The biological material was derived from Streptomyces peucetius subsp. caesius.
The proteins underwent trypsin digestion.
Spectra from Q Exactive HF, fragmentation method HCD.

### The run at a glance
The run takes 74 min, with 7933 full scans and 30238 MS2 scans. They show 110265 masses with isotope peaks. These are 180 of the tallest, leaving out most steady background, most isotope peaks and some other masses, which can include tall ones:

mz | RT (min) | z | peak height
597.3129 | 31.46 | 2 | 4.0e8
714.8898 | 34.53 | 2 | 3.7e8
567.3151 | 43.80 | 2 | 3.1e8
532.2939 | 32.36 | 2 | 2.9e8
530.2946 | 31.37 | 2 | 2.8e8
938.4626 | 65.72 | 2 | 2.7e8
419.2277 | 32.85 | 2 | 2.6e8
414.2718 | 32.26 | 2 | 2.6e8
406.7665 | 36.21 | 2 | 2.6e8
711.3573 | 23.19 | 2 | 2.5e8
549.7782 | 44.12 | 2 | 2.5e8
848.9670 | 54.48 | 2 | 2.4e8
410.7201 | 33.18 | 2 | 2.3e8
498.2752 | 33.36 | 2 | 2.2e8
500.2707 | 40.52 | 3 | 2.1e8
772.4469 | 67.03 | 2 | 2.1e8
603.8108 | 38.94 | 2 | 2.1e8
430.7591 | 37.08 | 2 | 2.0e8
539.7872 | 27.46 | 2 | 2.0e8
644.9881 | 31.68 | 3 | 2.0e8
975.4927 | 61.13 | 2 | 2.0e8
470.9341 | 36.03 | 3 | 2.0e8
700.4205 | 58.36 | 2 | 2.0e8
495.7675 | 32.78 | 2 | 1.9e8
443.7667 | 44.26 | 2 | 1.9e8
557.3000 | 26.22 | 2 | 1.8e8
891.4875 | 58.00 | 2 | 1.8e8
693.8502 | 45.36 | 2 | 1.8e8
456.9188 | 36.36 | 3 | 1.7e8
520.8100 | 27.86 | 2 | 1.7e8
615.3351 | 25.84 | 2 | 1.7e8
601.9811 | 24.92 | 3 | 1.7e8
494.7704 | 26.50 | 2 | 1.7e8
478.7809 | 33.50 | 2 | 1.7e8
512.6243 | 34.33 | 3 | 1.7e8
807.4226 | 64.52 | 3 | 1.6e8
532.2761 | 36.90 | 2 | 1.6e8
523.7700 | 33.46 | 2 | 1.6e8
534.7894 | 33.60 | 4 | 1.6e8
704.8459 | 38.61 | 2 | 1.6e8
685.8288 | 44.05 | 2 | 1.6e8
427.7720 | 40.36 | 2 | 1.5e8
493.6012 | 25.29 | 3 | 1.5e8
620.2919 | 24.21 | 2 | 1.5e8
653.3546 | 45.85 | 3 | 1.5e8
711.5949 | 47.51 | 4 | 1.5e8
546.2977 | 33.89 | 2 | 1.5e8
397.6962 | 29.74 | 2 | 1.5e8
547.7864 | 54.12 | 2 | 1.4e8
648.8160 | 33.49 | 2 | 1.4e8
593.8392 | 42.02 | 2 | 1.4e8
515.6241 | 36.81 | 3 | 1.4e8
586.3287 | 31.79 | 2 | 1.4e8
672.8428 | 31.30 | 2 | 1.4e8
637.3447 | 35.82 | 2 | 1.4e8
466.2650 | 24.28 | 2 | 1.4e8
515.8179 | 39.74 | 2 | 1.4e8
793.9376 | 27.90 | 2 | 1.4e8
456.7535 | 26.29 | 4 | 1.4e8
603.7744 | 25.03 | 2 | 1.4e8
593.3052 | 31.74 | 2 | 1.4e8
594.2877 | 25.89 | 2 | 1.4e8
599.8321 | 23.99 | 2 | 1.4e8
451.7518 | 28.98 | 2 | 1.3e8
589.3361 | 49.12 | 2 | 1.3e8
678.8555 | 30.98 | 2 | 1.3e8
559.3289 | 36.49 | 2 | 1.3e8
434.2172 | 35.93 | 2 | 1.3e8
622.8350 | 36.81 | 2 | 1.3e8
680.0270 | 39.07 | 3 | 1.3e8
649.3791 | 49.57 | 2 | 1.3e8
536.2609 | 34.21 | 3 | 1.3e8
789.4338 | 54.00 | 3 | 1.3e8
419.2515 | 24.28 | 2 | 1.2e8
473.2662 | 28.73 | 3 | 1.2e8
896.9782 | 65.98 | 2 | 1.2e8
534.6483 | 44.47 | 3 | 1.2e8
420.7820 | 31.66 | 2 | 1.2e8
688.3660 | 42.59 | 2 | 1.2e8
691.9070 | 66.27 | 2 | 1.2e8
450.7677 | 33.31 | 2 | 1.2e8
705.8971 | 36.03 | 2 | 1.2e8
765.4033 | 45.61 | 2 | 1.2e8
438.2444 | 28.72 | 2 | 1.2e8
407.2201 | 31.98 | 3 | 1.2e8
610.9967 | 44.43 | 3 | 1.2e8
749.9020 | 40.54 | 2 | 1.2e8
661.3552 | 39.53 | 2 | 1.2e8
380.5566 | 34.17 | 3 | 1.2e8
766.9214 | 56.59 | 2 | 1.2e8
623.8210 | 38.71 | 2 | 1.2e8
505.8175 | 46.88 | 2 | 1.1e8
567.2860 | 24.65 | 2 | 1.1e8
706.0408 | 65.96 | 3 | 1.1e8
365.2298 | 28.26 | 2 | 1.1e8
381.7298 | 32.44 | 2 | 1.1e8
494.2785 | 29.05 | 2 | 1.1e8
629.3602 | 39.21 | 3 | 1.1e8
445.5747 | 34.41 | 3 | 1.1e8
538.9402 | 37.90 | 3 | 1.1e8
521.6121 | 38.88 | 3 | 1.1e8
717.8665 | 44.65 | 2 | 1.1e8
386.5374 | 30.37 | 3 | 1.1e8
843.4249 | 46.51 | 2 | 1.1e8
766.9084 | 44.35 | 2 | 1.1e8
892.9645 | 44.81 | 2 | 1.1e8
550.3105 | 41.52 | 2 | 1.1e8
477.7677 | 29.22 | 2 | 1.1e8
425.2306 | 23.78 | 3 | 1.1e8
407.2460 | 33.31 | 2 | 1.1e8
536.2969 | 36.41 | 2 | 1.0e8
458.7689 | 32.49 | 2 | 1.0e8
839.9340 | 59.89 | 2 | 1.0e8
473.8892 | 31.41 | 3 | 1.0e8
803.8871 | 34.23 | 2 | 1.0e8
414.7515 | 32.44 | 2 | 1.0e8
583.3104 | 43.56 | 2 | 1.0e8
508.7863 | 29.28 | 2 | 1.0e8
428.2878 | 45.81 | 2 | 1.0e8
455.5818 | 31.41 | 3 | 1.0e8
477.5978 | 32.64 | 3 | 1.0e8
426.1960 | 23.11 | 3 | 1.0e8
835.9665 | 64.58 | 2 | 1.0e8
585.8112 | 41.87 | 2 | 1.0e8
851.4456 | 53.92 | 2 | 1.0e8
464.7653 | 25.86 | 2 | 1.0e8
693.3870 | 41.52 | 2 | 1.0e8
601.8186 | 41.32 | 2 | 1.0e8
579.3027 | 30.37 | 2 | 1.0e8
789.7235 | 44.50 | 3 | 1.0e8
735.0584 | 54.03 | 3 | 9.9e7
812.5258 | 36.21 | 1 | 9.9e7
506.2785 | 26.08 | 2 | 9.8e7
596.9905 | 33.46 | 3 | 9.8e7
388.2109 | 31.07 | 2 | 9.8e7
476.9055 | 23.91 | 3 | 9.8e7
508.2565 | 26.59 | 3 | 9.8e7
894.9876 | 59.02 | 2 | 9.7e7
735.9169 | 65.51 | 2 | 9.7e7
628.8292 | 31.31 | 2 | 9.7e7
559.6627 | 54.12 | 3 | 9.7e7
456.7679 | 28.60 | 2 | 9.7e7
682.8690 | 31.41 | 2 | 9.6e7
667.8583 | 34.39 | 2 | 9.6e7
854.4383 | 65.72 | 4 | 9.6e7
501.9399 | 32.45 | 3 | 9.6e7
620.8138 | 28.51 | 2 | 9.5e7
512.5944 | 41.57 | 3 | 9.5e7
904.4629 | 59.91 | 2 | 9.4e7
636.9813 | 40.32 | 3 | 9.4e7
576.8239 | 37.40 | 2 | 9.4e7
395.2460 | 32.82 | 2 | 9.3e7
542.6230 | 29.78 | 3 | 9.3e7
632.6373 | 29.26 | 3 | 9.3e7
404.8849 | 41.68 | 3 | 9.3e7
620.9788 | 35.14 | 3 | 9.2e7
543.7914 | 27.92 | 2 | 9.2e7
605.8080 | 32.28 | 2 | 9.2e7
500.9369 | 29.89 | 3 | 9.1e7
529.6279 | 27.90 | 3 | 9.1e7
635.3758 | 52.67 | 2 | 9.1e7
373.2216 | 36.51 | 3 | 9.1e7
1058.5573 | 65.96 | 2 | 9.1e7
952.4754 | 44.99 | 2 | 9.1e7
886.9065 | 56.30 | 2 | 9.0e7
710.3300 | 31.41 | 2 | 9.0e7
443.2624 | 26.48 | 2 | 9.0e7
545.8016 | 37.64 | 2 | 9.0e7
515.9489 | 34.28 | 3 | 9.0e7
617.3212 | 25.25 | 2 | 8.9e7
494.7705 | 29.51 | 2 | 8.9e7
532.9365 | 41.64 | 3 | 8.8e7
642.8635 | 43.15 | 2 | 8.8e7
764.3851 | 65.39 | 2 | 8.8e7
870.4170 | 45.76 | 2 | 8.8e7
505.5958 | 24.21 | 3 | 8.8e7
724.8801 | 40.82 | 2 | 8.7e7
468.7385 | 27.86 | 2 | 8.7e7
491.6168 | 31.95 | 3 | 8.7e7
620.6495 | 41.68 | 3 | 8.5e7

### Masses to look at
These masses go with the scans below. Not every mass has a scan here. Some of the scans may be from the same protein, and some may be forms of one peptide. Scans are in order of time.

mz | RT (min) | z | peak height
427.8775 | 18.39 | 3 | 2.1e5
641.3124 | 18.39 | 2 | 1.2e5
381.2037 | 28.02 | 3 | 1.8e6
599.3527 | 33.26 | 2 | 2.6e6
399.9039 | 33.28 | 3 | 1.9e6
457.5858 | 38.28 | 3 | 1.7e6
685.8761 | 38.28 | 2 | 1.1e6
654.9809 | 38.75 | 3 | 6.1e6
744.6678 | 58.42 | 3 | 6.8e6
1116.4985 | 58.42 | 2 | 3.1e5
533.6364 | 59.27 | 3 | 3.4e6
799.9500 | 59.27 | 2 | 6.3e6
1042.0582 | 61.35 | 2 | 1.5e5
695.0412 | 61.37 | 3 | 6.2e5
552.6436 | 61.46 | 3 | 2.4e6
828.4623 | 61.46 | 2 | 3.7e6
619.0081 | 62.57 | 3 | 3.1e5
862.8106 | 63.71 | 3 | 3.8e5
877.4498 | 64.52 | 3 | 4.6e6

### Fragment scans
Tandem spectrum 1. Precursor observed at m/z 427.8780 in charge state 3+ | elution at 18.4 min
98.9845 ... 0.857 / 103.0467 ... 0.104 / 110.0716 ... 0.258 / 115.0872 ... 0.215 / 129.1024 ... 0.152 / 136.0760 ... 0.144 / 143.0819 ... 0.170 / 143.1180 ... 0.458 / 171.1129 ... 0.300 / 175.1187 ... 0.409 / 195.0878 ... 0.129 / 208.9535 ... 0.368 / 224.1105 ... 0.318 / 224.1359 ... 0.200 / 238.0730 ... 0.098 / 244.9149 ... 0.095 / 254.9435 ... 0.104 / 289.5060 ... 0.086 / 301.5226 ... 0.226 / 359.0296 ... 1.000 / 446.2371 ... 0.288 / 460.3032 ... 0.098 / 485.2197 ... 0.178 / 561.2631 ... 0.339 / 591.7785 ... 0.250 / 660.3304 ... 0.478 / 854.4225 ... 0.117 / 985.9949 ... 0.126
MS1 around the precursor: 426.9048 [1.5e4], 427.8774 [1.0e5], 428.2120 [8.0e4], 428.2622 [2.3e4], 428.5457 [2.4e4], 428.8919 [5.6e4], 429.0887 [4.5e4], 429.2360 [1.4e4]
Identified fragments:
y1 +R: 175.12
y4 +AAE: 446.24
y5 +D: 561.26
y6 +V: 660.33
y9²⁺ +DGH: 485.22
y12²⁺ +AAA: 591.78
b2 +VA: 171.11
a2: 143.12
internal AA-CO: 115.09
internal AA: 143.08
internal GH: 195.09
imm. H: 110.07
Rank 1: VAAADGHVDAAER
Certainty: 0.99
Protein: TerB family tellurite resistance protein (OGH68_34355, A0ABY6IIB9)

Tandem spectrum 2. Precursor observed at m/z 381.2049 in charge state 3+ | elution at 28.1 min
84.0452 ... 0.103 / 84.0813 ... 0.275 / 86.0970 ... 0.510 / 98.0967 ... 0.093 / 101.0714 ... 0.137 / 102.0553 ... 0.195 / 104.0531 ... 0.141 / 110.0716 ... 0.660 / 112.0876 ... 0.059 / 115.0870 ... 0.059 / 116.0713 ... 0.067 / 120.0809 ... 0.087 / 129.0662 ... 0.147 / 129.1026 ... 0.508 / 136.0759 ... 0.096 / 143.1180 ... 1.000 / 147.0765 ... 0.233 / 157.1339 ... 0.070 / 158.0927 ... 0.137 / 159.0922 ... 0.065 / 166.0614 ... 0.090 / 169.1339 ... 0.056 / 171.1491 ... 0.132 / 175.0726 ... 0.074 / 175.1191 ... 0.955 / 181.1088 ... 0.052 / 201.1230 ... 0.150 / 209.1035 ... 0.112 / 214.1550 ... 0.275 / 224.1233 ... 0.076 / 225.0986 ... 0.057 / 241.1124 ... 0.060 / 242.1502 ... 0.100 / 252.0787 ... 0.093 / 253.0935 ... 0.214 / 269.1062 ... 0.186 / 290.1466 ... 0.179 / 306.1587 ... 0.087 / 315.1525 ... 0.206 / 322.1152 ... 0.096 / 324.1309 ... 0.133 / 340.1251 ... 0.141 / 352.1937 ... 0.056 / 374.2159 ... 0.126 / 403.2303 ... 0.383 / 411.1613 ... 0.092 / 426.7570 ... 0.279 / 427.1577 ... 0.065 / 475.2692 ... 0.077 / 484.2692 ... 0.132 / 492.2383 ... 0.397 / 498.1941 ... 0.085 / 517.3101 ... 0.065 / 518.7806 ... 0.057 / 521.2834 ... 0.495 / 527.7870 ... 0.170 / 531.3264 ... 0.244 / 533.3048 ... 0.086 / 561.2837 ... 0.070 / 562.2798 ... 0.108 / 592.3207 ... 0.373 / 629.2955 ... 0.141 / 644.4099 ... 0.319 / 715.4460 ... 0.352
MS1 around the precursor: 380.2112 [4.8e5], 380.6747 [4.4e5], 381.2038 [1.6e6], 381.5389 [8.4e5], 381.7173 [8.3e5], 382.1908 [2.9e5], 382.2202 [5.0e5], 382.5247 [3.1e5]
Identified fragments:
y1 +R: 175.12
y2 +D: 290.15
y3 +L: 403.23
y4 +K: 531.33
y5 +L: 644.41
y6 +A: 715.45
y7²⁺ +H: 426.76
y8²⁺ +D: 484.27
y9²⁺ +S: 527.79
y9³⁺: 352.19
b2 +SS: 175.07
b4 +DH: 427.16
b5 +A: 498.19
y1-NH3: 158.09
y8-H2O²⁺: 475.27
y9-H2O²⁺: 518.78
a2: 147.08
internal SDH-H2O: 322.12
internal DHA: 324.13
internal SDH: 340.13
internal SDHA: 411.16
imm. K-NH3: 84.08
imm. L/I: 86.10
imm. H: 110.07
imm. R-NH3: 112.09
Rank 1: SSDHALKLDR
Certainty: 0.99

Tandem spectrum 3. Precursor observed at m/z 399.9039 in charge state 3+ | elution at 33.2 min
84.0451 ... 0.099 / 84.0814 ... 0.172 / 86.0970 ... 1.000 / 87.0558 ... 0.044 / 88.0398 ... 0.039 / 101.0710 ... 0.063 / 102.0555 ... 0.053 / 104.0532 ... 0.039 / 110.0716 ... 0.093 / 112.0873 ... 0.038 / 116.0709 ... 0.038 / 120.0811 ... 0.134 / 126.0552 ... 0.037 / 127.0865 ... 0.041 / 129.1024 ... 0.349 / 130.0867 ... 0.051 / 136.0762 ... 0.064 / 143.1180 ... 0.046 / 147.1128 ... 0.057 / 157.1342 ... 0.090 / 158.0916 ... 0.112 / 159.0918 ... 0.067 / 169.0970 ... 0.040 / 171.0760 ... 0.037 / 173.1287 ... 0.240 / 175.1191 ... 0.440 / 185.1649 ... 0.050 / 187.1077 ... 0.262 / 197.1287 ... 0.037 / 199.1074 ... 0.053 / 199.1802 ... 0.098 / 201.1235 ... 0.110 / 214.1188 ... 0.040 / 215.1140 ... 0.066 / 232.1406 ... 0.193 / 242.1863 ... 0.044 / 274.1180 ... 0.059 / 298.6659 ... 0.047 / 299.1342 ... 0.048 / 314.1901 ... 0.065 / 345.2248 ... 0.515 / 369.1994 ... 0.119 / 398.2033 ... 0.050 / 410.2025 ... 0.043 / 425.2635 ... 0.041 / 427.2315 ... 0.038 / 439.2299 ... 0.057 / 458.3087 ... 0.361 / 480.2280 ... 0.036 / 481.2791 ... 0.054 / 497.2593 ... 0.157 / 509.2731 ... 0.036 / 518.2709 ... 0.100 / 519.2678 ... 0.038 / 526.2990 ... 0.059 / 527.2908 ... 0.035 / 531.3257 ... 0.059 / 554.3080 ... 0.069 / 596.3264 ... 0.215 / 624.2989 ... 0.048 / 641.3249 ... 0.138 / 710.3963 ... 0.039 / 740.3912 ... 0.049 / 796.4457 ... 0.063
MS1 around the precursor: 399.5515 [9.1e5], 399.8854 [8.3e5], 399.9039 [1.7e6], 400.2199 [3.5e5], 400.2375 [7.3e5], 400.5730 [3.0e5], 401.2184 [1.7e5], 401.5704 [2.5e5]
Identified fragments:
y1 +R: 175.12
y2 +G: 232.14
y3 +I: 345.22
y4 +L: 458.31
b6: 641.32
b7 +V: 740.39
y1-NH3: 158.09
y2-NH3: 215.11
b5-H2O: 509.27
b6-NH3: 624.30
a1: 88.04
a2: 187.11
internal NV: 214.12
internal PSN: 299.13
internal PSNV: 398.20
internal KPSN: 427.23
imm. K-NH3: 84.08
imm. L/I: 86.10
imm. N: 87.06
imm. R-NH3: 112.09
Rank 1: DVKPSNVLIGR
Certainty: 0.99
Protein: non-specific serine/threonine protein kinase (OGH68_21790, A0ABY6I9Z1)

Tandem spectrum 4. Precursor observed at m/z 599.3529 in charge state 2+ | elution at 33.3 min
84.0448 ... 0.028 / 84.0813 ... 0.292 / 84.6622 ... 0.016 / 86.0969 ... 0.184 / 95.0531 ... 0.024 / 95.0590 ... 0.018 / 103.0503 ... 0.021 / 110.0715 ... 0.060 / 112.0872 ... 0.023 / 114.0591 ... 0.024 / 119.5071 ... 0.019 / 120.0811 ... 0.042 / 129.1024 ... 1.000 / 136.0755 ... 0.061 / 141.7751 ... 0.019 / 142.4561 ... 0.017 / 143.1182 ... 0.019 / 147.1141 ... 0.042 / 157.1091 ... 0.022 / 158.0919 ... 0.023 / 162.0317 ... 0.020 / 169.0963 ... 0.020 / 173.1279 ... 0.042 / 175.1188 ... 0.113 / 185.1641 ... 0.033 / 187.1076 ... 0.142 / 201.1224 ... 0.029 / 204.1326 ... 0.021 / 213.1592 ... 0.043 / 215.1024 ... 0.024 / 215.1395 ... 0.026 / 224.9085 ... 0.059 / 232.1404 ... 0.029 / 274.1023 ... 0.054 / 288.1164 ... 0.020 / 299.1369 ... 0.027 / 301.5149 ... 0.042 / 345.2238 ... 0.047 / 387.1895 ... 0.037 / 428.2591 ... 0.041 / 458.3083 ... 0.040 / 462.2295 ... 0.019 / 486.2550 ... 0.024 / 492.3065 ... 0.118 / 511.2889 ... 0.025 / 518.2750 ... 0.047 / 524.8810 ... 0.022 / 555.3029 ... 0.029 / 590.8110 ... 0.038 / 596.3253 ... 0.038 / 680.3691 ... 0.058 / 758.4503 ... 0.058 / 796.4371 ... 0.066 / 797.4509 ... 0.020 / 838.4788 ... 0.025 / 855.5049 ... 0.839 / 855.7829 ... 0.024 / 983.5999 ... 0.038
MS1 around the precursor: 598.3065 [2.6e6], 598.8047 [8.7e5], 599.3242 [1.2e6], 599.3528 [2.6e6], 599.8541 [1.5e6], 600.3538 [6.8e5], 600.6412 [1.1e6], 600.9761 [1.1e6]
The same neutral mass as scan 3, at another charge and at about the same time. The peaks in common include that scan's y1, y2, y3 and y4.
Identified fragments:
y1 +R: 175.12
y2 +G: 232.14
y3 +I: 345.22
y4 +L: 458.31
y7 +SNV: 758.45
y8 +P: 855.50
y8²⁺: 428.26
y9 +K: 983.60
y9²⁺: 492.31
b2 +DV: 215.10
y1-H2O: 157.11
y1-NH3: 158.09
y8-NH3: 838.48
a2: 187.11
internal PSN: 299.14
internal PSNVL: 511.29
imm. K-NH3: 84.08
imm. L/I: 86.10
imm. R-NH3: 112.09
Rank 1: DVKPSNVLIGR
Certainty: 0.99
Protein: non-specific serine/threonine protein kinase (OGH68_21790, A0ABY6I9Z1)

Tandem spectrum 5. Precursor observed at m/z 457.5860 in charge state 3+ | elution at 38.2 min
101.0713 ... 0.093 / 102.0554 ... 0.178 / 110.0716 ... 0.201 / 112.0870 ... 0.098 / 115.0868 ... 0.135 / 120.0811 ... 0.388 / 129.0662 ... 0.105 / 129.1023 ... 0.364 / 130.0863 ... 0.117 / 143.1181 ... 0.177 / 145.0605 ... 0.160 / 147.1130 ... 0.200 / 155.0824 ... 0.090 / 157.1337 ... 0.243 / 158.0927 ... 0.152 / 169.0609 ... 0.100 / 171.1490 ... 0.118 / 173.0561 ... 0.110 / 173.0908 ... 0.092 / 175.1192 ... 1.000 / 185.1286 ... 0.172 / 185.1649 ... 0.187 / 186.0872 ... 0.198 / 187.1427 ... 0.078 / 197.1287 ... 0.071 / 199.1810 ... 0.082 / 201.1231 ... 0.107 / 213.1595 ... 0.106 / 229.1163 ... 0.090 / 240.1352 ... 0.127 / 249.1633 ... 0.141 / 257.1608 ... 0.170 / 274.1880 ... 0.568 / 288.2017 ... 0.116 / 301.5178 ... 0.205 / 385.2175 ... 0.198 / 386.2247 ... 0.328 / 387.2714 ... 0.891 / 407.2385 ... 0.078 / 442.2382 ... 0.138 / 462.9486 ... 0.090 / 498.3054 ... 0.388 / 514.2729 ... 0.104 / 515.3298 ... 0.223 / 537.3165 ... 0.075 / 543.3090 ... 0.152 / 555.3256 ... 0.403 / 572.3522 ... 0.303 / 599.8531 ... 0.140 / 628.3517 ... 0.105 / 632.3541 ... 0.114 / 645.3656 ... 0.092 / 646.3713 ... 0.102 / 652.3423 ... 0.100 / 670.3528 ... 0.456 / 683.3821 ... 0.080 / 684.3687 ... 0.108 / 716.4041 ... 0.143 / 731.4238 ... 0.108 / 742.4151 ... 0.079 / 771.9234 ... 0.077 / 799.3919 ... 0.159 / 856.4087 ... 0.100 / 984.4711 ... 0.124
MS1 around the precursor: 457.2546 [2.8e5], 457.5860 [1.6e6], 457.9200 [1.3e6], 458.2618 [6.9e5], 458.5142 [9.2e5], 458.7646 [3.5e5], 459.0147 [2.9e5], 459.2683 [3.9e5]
Identified fragments:
y1 +R: 175.12
y2 +V: 274.19
y3 +I: 387.27
y4 +Q: 515.33
y5 +G: 572.35
y9²⁺: 543.31
y10²⁺ +L: 599.85
b2 +DG: 173.06
b4 +LR: 442.24
b5 +L: 555.33
b6 +D: 670.35
b7 +E: 799.39
b8 +G: 856.41
b9 +Q: 984.47
y1-NH3: 158.09
y2-NH3: 257.16
y4-NH3: 498.31
y6-H2O: 683.38
y6-NH3: 684.37
b5-H2O: 537.32
b6-H2O: 652.34
a2: 145.06
internal IV-CO: 185.16
internal GQ: 186.09
internal LD-CO: 201.12
internal IV: 213.16
internal LD: 229.12
internal RLD: 385.22
imm. Q: 101.07
imm. E: 102.06
imm. R-NH3: 112.09
Rank 1: DGLRLDEGQIVR
Certainty: 0.99

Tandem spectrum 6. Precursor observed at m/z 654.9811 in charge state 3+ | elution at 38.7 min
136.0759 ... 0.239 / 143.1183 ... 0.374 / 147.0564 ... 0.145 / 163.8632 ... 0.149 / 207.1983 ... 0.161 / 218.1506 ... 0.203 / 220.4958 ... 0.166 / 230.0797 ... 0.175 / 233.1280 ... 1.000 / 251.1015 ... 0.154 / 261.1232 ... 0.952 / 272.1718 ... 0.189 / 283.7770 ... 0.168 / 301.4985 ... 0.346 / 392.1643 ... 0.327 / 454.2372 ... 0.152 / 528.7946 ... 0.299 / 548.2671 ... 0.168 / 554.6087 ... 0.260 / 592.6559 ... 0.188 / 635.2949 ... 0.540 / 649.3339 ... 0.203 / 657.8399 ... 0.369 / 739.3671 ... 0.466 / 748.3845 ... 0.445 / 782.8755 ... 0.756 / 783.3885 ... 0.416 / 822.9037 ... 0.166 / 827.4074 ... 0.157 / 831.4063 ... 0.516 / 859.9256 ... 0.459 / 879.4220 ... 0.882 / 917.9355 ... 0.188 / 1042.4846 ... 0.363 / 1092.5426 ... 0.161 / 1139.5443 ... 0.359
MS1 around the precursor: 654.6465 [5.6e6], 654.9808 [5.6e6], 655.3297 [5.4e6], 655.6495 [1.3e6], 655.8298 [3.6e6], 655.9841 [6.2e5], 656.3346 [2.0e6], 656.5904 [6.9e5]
Identified fragments:
y2 +PR: 272.17
y9²⁺: 528.79
y11²⁺ +EE: 657.84
y12²⁺ +Y: 739.37
y13²⁺ +S: 782.88
y14²⁺ +P: 831.41
y15²⁺ +G: 859.93
y7-NH3: 827.41
y11-NH3²⁺: 649.33
y14-NH3²⁺: 822.90
imm. Y: 136.08
Rank 1: AGDGPSYEELVETEGRPR selected as M+1
Certainty: 0.90

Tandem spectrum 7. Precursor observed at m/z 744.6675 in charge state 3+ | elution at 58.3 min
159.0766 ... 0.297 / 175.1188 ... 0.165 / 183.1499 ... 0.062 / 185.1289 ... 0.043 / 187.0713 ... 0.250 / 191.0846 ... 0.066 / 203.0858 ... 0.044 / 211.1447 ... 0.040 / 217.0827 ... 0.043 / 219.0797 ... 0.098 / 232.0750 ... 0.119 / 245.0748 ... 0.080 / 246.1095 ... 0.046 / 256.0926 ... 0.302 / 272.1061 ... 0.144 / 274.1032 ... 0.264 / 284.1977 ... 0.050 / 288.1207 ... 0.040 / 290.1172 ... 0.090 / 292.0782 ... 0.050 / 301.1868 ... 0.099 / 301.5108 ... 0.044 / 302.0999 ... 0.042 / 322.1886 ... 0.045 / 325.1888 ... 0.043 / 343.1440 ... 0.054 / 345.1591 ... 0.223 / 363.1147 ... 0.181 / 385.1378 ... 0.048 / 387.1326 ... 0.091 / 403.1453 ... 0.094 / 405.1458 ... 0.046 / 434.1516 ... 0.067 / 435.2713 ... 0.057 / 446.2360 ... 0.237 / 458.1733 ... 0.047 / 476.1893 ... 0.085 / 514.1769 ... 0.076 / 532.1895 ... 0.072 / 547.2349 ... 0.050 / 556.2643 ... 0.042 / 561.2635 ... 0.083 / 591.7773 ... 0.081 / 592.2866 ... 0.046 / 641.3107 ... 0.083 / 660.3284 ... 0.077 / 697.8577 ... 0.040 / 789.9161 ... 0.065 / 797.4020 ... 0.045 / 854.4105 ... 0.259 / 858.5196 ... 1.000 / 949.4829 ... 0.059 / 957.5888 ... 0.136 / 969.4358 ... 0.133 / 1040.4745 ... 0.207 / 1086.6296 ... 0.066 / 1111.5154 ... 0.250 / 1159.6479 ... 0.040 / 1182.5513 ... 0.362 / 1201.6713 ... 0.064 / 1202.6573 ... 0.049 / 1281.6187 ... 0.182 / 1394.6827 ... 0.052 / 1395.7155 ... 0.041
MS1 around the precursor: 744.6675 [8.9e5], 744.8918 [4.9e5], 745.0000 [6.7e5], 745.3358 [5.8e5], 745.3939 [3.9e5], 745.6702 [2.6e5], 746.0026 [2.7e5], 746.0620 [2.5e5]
Against scan 1, this peptide measures about 950.37 Da heavier. Recurring here: scan 1's y1, y4, y5, y6 and y12²⁺.
Identified fragments:
y1 +R: 175.12
y4 +AAE: 446.24
y5 +D: 561.26
y6 +V: 660.33
y7 +H: 797.40
y8 +G: 854.41
y9 +D: 969.44
y10 +A: 1040.47
y11 +A: 1111.52
y11²⁺: 556.26
y12 +A: 1182.55
y12²⁺: 591.78
y13 +V: 1281.62
y13²⁺: 641.31
y14 +L: 1394.68
y14²⁺: 697.86
b2 +DA: 187.07
b3 +S: 274.10
b4 +M: 405.15
b3-H2O: 256.09
b4-H2O: 387.13
b5-H2O: 458.17
a2: 159.08
a3: 246.11
internal AL: 185.13
internal SM-CO: 191.08
internal MA: 203.09
internal SM: 219.08
internal C(cam)A: 232.08
internal ASM-H2O: 272.11
internal ALV: 284.20
internal ASM: 290.12
internal MC(cam): 292.08
internal C(cam)AL: 345.16
internal AMC(cam): 363.11
internal AMC(cam)A: 434.15
Rank 1: DASMAMC(cam)ALVAAADGHVDAAER
Certainty: 0.99
Protein: TerB family tellurite resistance protein (OGH68_34355, A0ABY6IIB9)
Looks chimeric with: TGEDEVPNLVLFR (2+), giving b3 288.12, y2 322.19, b4 403.15, y3 435.27, b5 532.19, y7 858.52, y8 957.59, y9 1086.63

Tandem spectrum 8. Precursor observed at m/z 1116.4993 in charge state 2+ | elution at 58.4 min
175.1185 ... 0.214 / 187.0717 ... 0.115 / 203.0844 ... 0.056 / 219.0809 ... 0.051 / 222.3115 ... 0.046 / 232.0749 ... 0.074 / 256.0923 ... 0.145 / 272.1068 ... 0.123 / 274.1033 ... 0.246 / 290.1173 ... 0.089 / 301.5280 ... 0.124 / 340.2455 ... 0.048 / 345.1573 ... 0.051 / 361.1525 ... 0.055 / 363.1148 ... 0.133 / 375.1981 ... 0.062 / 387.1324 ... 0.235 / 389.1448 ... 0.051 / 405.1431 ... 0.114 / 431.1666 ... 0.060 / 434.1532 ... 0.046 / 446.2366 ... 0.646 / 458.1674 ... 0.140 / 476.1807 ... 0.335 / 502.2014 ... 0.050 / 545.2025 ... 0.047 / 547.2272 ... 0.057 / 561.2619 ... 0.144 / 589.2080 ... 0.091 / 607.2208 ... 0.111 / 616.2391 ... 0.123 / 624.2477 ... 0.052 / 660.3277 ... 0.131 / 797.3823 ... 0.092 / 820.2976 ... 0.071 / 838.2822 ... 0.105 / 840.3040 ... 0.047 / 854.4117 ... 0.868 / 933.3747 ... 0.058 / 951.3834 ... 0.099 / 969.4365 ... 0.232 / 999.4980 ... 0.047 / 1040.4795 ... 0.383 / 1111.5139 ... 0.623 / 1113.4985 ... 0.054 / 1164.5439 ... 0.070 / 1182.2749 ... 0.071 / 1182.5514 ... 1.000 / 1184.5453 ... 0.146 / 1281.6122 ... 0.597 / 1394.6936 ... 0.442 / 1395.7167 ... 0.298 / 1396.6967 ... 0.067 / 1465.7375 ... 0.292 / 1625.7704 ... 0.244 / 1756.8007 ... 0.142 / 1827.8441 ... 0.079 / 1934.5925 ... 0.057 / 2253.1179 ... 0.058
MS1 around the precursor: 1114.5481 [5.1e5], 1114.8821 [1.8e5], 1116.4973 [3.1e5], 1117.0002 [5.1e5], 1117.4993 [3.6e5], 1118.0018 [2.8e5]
Same neutral mass as scan 7, at another charge and at about the same time. Recurring here: that scan's y6, y8, y9, y10, y11, y12, y13 and y14.
Identified fragments:
y1 +R: 175.12
y3 +AE: 375.20
y4 +A: 446.24
y5 +D: 561.26
y6 +V: 660.33
y7 +H: 797.38
y8 +G: 854.41
y9 +D: 969.44
y10 +A: 1040.48
y11 +A: 1111.51
y12 +A: 1182.55
y13 +V: 1281.61
y14 +L: 1394.69
y15 +A: 1465.74
y16 +C(cam): 1625.77
y17 +M: 1756.80
y18 +A: 1827.84
b2 +DA: 187.07
b3 +S: 274.10
b4 +M: 405.14
b5 +A: 476.18
b6 +M: 607.22
b8 +C(cam)A: 838.28
b9 +L: 951.38
y12-H2O: 1164.54
b3-H2O: 256.09
b4-H2O: 387.13
b5-H2O: 458.17
b6-H2O: 589.21
internal MA: 203.08
internal SM: 219.08
internal C(cam)A: 232.07
internal ASM-H2O: 272.11
internal ASM: 290.12
internal C(cam)AL: 345.16
internal ASMA: 361.15
internal AMC(cam): 363.11
internal AMC(cam)A: 434.15
Rank 1: DASMAMC(cam)ALVAAADGHVDAAER
Certainty: 0.99
Protein: TerB family tellurite resistance protein (OGH68_34355, A0ABY6IIB9)

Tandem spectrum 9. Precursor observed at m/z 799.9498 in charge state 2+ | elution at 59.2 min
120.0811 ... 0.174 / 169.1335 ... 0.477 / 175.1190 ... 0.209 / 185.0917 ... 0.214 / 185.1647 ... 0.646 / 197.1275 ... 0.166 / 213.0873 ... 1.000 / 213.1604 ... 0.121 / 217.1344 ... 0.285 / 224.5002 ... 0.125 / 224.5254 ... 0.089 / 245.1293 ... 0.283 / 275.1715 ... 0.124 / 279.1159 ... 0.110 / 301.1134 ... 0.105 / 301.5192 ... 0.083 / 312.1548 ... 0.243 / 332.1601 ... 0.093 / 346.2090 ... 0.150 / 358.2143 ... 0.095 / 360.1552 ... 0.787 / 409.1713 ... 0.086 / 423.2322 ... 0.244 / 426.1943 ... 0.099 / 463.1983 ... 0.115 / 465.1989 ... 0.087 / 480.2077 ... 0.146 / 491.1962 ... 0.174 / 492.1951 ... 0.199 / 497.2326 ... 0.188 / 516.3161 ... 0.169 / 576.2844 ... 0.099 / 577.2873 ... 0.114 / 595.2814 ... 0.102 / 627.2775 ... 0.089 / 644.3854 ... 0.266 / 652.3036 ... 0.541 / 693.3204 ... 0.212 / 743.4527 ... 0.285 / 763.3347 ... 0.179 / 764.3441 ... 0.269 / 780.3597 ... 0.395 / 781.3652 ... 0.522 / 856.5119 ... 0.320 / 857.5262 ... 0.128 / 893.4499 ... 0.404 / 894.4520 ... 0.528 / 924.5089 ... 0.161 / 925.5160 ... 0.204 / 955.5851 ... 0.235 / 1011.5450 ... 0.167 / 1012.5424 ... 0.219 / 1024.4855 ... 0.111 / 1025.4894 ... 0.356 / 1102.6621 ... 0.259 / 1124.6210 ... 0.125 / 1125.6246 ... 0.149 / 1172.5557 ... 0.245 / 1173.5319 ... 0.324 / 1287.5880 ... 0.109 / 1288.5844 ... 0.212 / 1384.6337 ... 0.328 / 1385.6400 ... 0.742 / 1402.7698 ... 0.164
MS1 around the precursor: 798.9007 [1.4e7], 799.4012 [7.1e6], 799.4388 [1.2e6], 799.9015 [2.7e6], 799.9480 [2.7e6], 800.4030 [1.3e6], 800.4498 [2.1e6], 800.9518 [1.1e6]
Identified fragments:
y3 +GAK: 275.17
y4 +A: 346.21
y6 +GL: 516.32
y8 +GA: 644.39
y9 +V: 743.45
y10 +I: 856.51
y11 +V: 955.59
y12 +F: 1102.66
y15 +DNA: 1402.77
b2 +PV: 197.13
b3 +D: 312.15
b4 +N: 426.19
b5 +A: 497.23
b10: 1012.54
b4-NH3: 409.17
b5-NH3: 480.21
b6-NH3: 627.28
a2: 169.13
internal DNA: 301.11
imm. F: 120.08
Rank 1: PVDNAFVIVGAGLAGAK
Certainty: 0.99
Looks chimeric with: VIPDFMLQGGDFTR (2+), giving y1 175.12, b2 213.16, y3 423.23, y5 595.28, y6 652.30, y7 780.36, y8 893.45, y9 1024.49

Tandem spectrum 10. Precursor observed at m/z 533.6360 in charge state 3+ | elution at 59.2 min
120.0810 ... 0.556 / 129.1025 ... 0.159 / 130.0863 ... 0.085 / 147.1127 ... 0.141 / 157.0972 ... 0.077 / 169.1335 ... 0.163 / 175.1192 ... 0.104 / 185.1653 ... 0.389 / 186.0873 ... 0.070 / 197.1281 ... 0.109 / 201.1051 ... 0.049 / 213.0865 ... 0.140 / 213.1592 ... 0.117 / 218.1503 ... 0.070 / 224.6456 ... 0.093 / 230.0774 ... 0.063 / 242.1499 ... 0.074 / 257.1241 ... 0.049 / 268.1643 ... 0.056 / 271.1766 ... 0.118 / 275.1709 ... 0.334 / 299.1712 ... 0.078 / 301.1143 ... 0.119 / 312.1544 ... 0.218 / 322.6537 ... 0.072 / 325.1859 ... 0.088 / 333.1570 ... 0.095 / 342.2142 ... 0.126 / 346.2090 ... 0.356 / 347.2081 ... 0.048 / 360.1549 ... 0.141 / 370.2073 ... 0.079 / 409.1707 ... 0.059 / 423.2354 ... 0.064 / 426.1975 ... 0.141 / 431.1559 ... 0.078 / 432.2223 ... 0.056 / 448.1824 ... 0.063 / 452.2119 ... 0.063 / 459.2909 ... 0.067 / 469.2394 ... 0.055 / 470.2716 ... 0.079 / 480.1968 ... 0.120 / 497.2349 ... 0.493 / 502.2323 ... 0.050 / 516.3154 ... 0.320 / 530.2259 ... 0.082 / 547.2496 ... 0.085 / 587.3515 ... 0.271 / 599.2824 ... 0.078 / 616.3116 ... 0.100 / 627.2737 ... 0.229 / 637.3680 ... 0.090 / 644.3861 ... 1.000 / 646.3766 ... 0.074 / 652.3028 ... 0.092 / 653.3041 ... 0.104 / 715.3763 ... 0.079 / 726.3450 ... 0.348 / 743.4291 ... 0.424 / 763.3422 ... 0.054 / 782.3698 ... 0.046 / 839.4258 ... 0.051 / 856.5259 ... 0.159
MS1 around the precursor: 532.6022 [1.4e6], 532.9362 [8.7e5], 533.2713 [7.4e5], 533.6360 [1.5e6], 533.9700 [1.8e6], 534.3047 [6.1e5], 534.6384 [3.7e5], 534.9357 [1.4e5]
Same neutral mass as scan 9, in a different charge state and at about the same time. Shared peaks include that scan's b2, b3, b4, b5, y3, y4, y6 and y10.
Identified fragments:
y1 +K: 147.11
y2 +A: 218.15
y3 +G: 275.17
y4 +A: 346.21
y5 +L: 459.29
y6 +G: 516.32
y7 +A: 587.35
y10 +IVG: 856.53
b2 +PV: 197.13
b3 +D: 312.15
b4 +N: 426.20
b5 +A: 497.23
y1-H2O: 129.10
y1-NH3: 130.09
b4-NH3: 409.17
b6-NH3: 627.27
b7-NH3: 726.35
b8-NH3: 839.43
a2: 169.13
a5: 469.24
internal VG: 157.10
internal VI-CO: 185.17
internal NA: 186.09
internal VI: 213.16
internal DN: 230.08
internal AGL: 242.15
internal GAGL: 299.17
internal DNA: 301.11
internal NAF: 333.16
internal NAFV: 432.22
internal DNAF: 448.18
imm. F: 120.08
Rank 1: PVDNAFVIVGAGLAGAK
Certainty: 0.99

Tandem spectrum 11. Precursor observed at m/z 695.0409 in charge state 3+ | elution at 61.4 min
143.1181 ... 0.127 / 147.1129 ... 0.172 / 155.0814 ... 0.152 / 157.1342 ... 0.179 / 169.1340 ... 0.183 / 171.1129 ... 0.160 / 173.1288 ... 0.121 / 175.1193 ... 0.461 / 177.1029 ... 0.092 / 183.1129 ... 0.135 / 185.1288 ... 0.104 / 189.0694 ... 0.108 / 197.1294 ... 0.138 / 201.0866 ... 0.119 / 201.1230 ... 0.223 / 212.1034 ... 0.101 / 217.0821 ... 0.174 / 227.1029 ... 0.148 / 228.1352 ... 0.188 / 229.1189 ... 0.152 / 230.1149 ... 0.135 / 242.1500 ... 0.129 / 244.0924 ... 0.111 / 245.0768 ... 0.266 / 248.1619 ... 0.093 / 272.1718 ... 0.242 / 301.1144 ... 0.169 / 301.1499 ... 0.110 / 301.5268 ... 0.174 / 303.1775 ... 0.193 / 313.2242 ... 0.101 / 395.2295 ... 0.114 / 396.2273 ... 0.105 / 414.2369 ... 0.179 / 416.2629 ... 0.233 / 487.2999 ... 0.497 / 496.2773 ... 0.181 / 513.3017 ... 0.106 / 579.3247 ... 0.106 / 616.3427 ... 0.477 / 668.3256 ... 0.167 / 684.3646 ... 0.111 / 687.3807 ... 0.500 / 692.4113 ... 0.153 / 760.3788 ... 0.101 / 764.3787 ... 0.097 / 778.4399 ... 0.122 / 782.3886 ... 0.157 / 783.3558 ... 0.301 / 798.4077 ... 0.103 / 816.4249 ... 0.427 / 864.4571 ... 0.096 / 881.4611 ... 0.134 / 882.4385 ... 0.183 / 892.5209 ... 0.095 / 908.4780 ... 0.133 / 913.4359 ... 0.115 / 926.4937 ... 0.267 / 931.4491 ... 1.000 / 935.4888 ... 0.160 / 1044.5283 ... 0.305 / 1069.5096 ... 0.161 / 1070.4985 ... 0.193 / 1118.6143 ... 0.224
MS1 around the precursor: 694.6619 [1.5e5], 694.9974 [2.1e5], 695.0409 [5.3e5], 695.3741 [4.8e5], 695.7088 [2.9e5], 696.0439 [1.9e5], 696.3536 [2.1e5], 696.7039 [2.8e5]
Identified fragments:
y1 +R: 175.12
y2 +Q: 303.18
y3 +L: 416.26
y4 +A: 487.30
y5 +E: 616.34
y6 +A: 687.38
y7 +E: 816.42
y8 +D: 931.45
y9 +I: 1044.53
b2 +IA: 185.13
b4 +TQ: 414.24
b9: 926.49
y7-H2O: 798.41
y8-H2O: 913.44
b4-H2O: 396.23
b9-H2O: 908.48
a2: 157.13
internal GL-CO: 143.12
internal GL: 171.11
internal EA: 201.09
internal ID-CO: 201.12
internal TQ-H2O: 212.10
internal DE-CO: 217.08
internal ID: 229.12
internal TQ: 230.11
internal QL: 242.15
internal DQ: 244.09
internal DE: 245.08
internal DQG: 301.11
internal ATQ: 301.15
Rank 1: IATQLVDQGLIDEAEALQR
Certainty: 0.98
Protein: Pyruvate, phosphate dikinase (ppdK, A0ABY6I4V5)

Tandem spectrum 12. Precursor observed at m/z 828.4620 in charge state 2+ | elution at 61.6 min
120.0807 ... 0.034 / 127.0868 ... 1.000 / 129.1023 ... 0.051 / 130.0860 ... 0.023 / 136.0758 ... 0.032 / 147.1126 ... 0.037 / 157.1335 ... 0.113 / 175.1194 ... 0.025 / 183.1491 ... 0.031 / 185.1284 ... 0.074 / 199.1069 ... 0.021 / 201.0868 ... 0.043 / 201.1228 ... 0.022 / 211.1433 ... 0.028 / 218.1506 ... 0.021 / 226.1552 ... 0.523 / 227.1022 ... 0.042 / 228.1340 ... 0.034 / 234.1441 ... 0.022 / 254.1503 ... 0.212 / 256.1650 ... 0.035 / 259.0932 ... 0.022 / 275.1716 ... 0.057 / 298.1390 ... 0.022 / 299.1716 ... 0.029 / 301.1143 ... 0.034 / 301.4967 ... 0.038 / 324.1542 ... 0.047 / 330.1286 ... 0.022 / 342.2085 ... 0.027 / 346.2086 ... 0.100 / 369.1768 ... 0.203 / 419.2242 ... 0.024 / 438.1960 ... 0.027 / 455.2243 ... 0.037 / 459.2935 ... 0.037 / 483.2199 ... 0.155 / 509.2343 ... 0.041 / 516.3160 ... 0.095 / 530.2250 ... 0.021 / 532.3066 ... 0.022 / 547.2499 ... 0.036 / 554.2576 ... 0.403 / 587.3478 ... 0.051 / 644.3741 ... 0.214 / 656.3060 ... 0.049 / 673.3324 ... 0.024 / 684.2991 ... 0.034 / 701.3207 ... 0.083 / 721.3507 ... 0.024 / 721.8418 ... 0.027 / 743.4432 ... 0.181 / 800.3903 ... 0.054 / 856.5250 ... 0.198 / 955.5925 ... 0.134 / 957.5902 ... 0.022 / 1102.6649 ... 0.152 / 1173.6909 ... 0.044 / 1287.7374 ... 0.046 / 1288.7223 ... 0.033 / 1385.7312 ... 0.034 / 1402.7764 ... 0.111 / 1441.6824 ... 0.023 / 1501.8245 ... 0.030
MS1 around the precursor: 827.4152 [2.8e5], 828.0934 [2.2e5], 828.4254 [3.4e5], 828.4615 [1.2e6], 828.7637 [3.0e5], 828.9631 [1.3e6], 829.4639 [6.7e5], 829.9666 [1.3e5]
Relative to scan 10, this peptide measures about 57.02 Da heavier. The peaks in common include that scan's y1, y2, y3, y4, y5, y6, y7 and y10. Moved by the same mass: that scan's b2 to 254.15, b3 to 369.18, b4 to 483.22, b5 to 554.26.
Identified fragments:
y1 +K: 147.11
y2 +A: 218.15
y3 +G: 275.17
y4 +A: 346.21
y5 +L: 459.29
y6 +G: 516.32
y7 +A: 587.35
y8 +G: 644.37
y9 +V: 743.44
y10 +I: 856.53
y11 +V: 955.59
y12 +F: 1102.66
y13 +A: 1173.69
y14 +N: 1287.74
y15 +D: 1402.78
y16 +V: 1501.82
b2 +(cam)-PV: 254.15
b3 +D: 369.18
b4 +N: 483.22
b5 +A: 554.26
b6 +F: 701.32
b7 +V: 800.39
y1-H2O: 129.10
y1-NH3: 130.09
y2-NH3: 201.12
y15-NH3: 1385.73
b6-NH3: 684.30
a1: 127.09
a2: 226.16
a4: 455.22
a6: 673.33
internal LA-CO: 157.13
internal LA: 185.13
internal VGA: 228.13
internal GAGL: 299.17
internal DNA: 301.11
imm. F: 120.08
Rank 1: (cam)-PVDNAFVIVGAGLAGAK
Certainty: 0.85
Also possible: something else - 0.15

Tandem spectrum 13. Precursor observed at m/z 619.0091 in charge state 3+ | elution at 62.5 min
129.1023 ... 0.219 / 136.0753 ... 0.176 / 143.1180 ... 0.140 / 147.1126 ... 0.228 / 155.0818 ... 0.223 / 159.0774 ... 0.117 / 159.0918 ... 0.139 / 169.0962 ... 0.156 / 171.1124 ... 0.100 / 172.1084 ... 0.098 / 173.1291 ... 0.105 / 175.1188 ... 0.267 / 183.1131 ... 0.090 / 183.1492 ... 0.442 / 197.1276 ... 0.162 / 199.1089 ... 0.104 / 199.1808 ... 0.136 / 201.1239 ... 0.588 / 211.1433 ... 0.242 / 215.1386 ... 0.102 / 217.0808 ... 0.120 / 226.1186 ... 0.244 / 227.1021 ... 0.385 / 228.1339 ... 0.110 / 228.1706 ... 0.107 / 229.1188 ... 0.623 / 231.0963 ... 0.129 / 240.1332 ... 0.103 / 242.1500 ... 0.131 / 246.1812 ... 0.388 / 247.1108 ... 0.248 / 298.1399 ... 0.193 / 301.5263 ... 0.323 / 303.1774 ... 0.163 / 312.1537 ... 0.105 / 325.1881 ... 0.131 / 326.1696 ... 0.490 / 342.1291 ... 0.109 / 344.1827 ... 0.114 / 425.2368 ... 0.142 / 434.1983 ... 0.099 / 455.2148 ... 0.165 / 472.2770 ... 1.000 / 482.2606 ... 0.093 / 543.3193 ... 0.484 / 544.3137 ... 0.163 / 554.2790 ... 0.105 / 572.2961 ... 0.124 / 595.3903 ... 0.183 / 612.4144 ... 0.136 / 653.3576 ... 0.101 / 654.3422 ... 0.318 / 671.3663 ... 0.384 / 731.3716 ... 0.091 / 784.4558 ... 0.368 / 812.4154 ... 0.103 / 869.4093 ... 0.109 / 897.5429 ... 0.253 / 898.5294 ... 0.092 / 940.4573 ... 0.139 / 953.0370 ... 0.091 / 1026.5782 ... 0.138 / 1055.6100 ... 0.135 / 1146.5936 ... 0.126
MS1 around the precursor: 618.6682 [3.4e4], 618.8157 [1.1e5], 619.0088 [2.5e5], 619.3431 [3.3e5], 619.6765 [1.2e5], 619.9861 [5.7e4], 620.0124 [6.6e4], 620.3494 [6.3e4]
Identified fragments:
y1 +K: 147.11
y2 +V: 246.18
y4 +PE: 472.28
y5 +A: 543.32
y7 +LQ: 784.46
y8 +L: 897.54
y10 +SA: 1055.61
b2 +VE: 229.12
b5 +LTE: 572.30
b6 +V: 671.37
y1-H2O: 129.10
y2-H2O: 228.17
y6-NH3: 654.34
b4-H2O: 425.24
b5-H2O: 554.28
b6-H2O: 653.36
b9-H2O: 940.46
a2: 201.12
internal SA: 159.08
internal AP: 169.10
internal LT-H2O: 197.13
internal PE-CO: 199.11
internal LT: 215.14
internal ES: 217.08
internal PE: 227.10
internal TE: 231.10
internal LQ: 242.15
internal APE: 298.14
internal PEV: 326.17
internal ELT: 344.18
Rank 1: VELTEVESALLQAPEVK
Certainty: 0.99

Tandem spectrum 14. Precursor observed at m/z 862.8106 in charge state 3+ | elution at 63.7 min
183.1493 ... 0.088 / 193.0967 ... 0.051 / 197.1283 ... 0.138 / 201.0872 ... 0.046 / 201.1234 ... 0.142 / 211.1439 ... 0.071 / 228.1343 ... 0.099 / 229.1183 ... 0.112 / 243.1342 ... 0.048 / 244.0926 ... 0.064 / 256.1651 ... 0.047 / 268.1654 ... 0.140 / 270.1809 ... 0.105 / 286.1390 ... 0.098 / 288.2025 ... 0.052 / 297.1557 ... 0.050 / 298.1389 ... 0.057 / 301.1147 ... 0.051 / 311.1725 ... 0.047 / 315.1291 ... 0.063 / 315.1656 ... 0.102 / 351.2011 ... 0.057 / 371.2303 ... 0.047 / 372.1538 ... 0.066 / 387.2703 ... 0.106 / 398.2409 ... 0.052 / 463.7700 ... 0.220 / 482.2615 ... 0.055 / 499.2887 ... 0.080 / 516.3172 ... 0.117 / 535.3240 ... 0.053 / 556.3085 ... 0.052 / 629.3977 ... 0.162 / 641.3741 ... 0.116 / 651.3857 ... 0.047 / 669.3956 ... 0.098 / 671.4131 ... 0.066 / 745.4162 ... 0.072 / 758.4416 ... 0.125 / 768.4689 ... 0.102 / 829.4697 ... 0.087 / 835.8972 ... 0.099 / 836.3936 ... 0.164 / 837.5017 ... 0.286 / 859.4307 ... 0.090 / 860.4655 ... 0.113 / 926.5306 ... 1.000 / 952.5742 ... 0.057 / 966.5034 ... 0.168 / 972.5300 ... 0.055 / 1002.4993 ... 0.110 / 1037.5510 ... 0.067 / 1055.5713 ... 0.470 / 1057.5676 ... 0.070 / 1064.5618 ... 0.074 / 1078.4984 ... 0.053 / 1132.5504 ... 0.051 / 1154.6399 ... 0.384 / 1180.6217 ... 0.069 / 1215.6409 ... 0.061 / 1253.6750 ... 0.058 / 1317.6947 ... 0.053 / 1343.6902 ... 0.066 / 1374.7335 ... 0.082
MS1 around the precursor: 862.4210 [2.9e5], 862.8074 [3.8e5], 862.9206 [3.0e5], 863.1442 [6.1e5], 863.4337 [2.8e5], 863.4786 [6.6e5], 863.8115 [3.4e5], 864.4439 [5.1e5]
Identified fragments:
y2 +IR: 288.20
b3 +AVV: 270.18
b4 +Q: 398.24
b5 +T: 499.29
b6 +G: 556.31
b7 +I: 669.40
b8 +V: 768.47
b10 +IA: 952.57
b5-NH3: 482.26
b7-H2O: 651.39
Rank 1: AVVQTGIVIAGADGYVEPAELEIIR selected as M+3
Certainty: 0.85
Also possible: something else - 0.15
Protein: TerB family tellurite resistance protein (OGH68_34355, A0ABY6IIB9)

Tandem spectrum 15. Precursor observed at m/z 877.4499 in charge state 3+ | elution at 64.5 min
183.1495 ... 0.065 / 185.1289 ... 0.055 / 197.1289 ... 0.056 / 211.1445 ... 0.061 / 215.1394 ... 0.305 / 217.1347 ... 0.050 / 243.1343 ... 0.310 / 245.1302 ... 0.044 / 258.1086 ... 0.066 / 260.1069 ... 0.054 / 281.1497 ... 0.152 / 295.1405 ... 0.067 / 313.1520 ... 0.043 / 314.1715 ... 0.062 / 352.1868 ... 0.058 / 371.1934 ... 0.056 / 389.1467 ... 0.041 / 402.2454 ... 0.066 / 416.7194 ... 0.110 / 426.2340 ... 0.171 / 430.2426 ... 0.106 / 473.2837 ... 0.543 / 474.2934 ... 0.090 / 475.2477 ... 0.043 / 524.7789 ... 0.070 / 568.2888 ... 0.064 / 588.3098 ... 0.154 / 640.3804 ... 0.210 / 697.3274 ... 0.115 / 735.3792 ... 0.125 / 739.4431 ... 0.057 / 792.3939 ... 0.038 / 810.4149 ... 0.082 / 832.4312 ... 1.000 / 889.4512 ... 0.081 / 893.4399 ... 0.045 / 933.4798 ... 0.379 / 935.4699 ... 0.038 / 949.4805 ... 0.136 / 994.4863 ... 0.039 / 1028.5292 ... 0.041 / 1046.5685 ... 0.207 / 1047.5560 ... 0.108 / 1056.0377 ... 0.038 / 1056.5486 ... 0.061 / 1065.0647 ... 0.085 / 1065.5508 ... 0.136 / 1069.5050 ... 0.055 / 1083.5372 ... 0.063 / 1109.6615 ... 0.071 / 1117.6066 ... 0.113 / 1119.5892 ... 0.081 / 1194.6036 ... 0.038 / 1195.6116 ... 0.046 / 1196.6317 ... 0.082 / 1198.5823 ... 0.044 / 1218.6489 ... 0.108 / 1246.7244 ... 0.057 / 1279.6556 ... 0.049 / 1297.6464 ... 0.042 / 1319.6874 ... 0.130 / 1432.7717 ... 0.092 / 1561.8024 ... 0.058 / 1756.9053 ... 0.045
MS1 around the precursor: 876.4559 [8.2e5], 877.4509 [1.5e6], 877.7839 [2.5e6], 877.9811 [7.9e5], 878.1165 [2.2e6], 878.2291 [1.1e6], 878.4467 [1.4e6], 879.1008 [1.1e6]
Identified fragments:
y4: 402.25
y5 +A: 473.28
y6 +D: 588.31
y7 +F: 735.38
y8 +P: 832.43
y8²⁺: 416.72
y9 +T: 933.48
y10 +L: 1046.57
y11 +A: 1117.61
y12 +T: 1218.65
y13 +T: 1319.69
y14 +L: 1432.77
y20²⁺: 1065.06
y23²⁺ +AGM: 1194.60
b2 +LE: 243.13
b3 +A: 314.17
b4 +G: 371.19
b10: 1069.51
y20-NH3²⁺: 1056.55
a2: 215.14
internal PL-CO: 183.15
internal PL: 211.14
internal PF-CO: 217.13
internal PF: 245.13
internal EAG: 258.11
internal AGM: 260.11
internal EAGM: 389.15
internal PLYGH: 568.29
internal PLYGHE: 697.33
Rank 1: LEAGMPLYGHELTTALTPFDAGLGR
Certainty: 0.99
Looks chimeric with: IAAAHGATAGQVALAWVQQQADVHGLTVVPIPGTR (4+), giving b2 185.13, y4 430.24, y6 640.38, y7 739.44, b11 949.48, y11 1109.66, b13 1119.59, y12 1246.72

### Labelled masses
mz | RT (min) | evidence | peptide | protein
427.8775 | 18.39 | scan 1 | VAAADGHVDAAER | TerB family tellurite resistance protein (A0ABY6IIB9)
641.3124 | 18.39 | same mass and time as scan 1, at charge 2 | VAAADGHVDAAER | TerB family tellurite resistance protein (A0ABY6IIB9)
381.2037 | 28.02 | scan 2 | SSDHALKLDR | -
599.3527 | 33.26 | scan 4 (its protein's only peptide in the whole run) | DVKPSNVLIGR | non-specific serine/threonine protein kinase (A0ABY6I9Z1) (rests on one peptide)
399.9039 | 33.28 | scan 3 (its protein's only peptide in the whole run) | DVKPSNVLIGR | non-specific serine/threonine protein kinase (A0ABY6I9Z1) (rests on one peptide)
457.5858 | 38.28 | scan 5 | DGLRLDEGQIVR | -
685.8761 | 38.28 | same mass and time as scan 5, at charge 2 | DGLRLDEGQIVR | -
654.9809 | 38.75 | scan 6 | AGDGPSYEELVETEGRPR selected as M+1 | -
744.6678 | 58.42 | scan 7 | DASMAMC(cam)ALVAAADGHVDAAER | TerB family tellurite resistance protein (A0ABY6IIB9)
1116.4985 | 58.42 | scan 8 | DASMAMC(cam)ALVAAADGHVDAAER | TerB family tellurite resistance protein (A0ABY6IIB9)
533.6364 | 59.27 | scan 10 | PVDNAFVIVGAGLAGAK | -
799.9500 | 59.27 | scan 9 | PVDNAFVIVGAGLAGAK | -
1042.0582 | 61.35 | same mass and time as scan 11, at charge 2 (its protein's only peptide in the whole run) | IATQLVDQGLIDEAEALQR | ppdK (rests on one peptide)
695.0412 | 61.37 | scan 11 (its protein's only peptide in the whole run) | IATQLVDQGLIDEAEALQR | ppdK (rests on one peptide)
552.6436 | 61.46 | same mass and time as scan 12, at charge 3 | (cam)-PVDNAFVIVGAGLAGAK | -
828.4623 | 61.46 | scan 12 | (cam)-PVDNAFVIVGAGLAGAK | -
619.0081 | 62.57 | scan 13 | VELTEVESALLQAPEVK | -
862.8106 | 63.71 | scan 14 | AVVQTGIVIAGADGYVEPAELEIIR selected as M+3 | TerB family tellurite resistance protein (A0ABY6IIB9)
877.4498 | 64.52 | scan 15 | LEAGMPLYGHELTTALTPFDAGLGR | -

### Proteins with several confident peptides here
- Scans 1, 7, 8 and 14: 3 peptides of TerB family tellurite resistance protein (OGH68_34355, A0ABY6IIB9). These scans cover residues 69-90 and 149-173 of its 188 residues.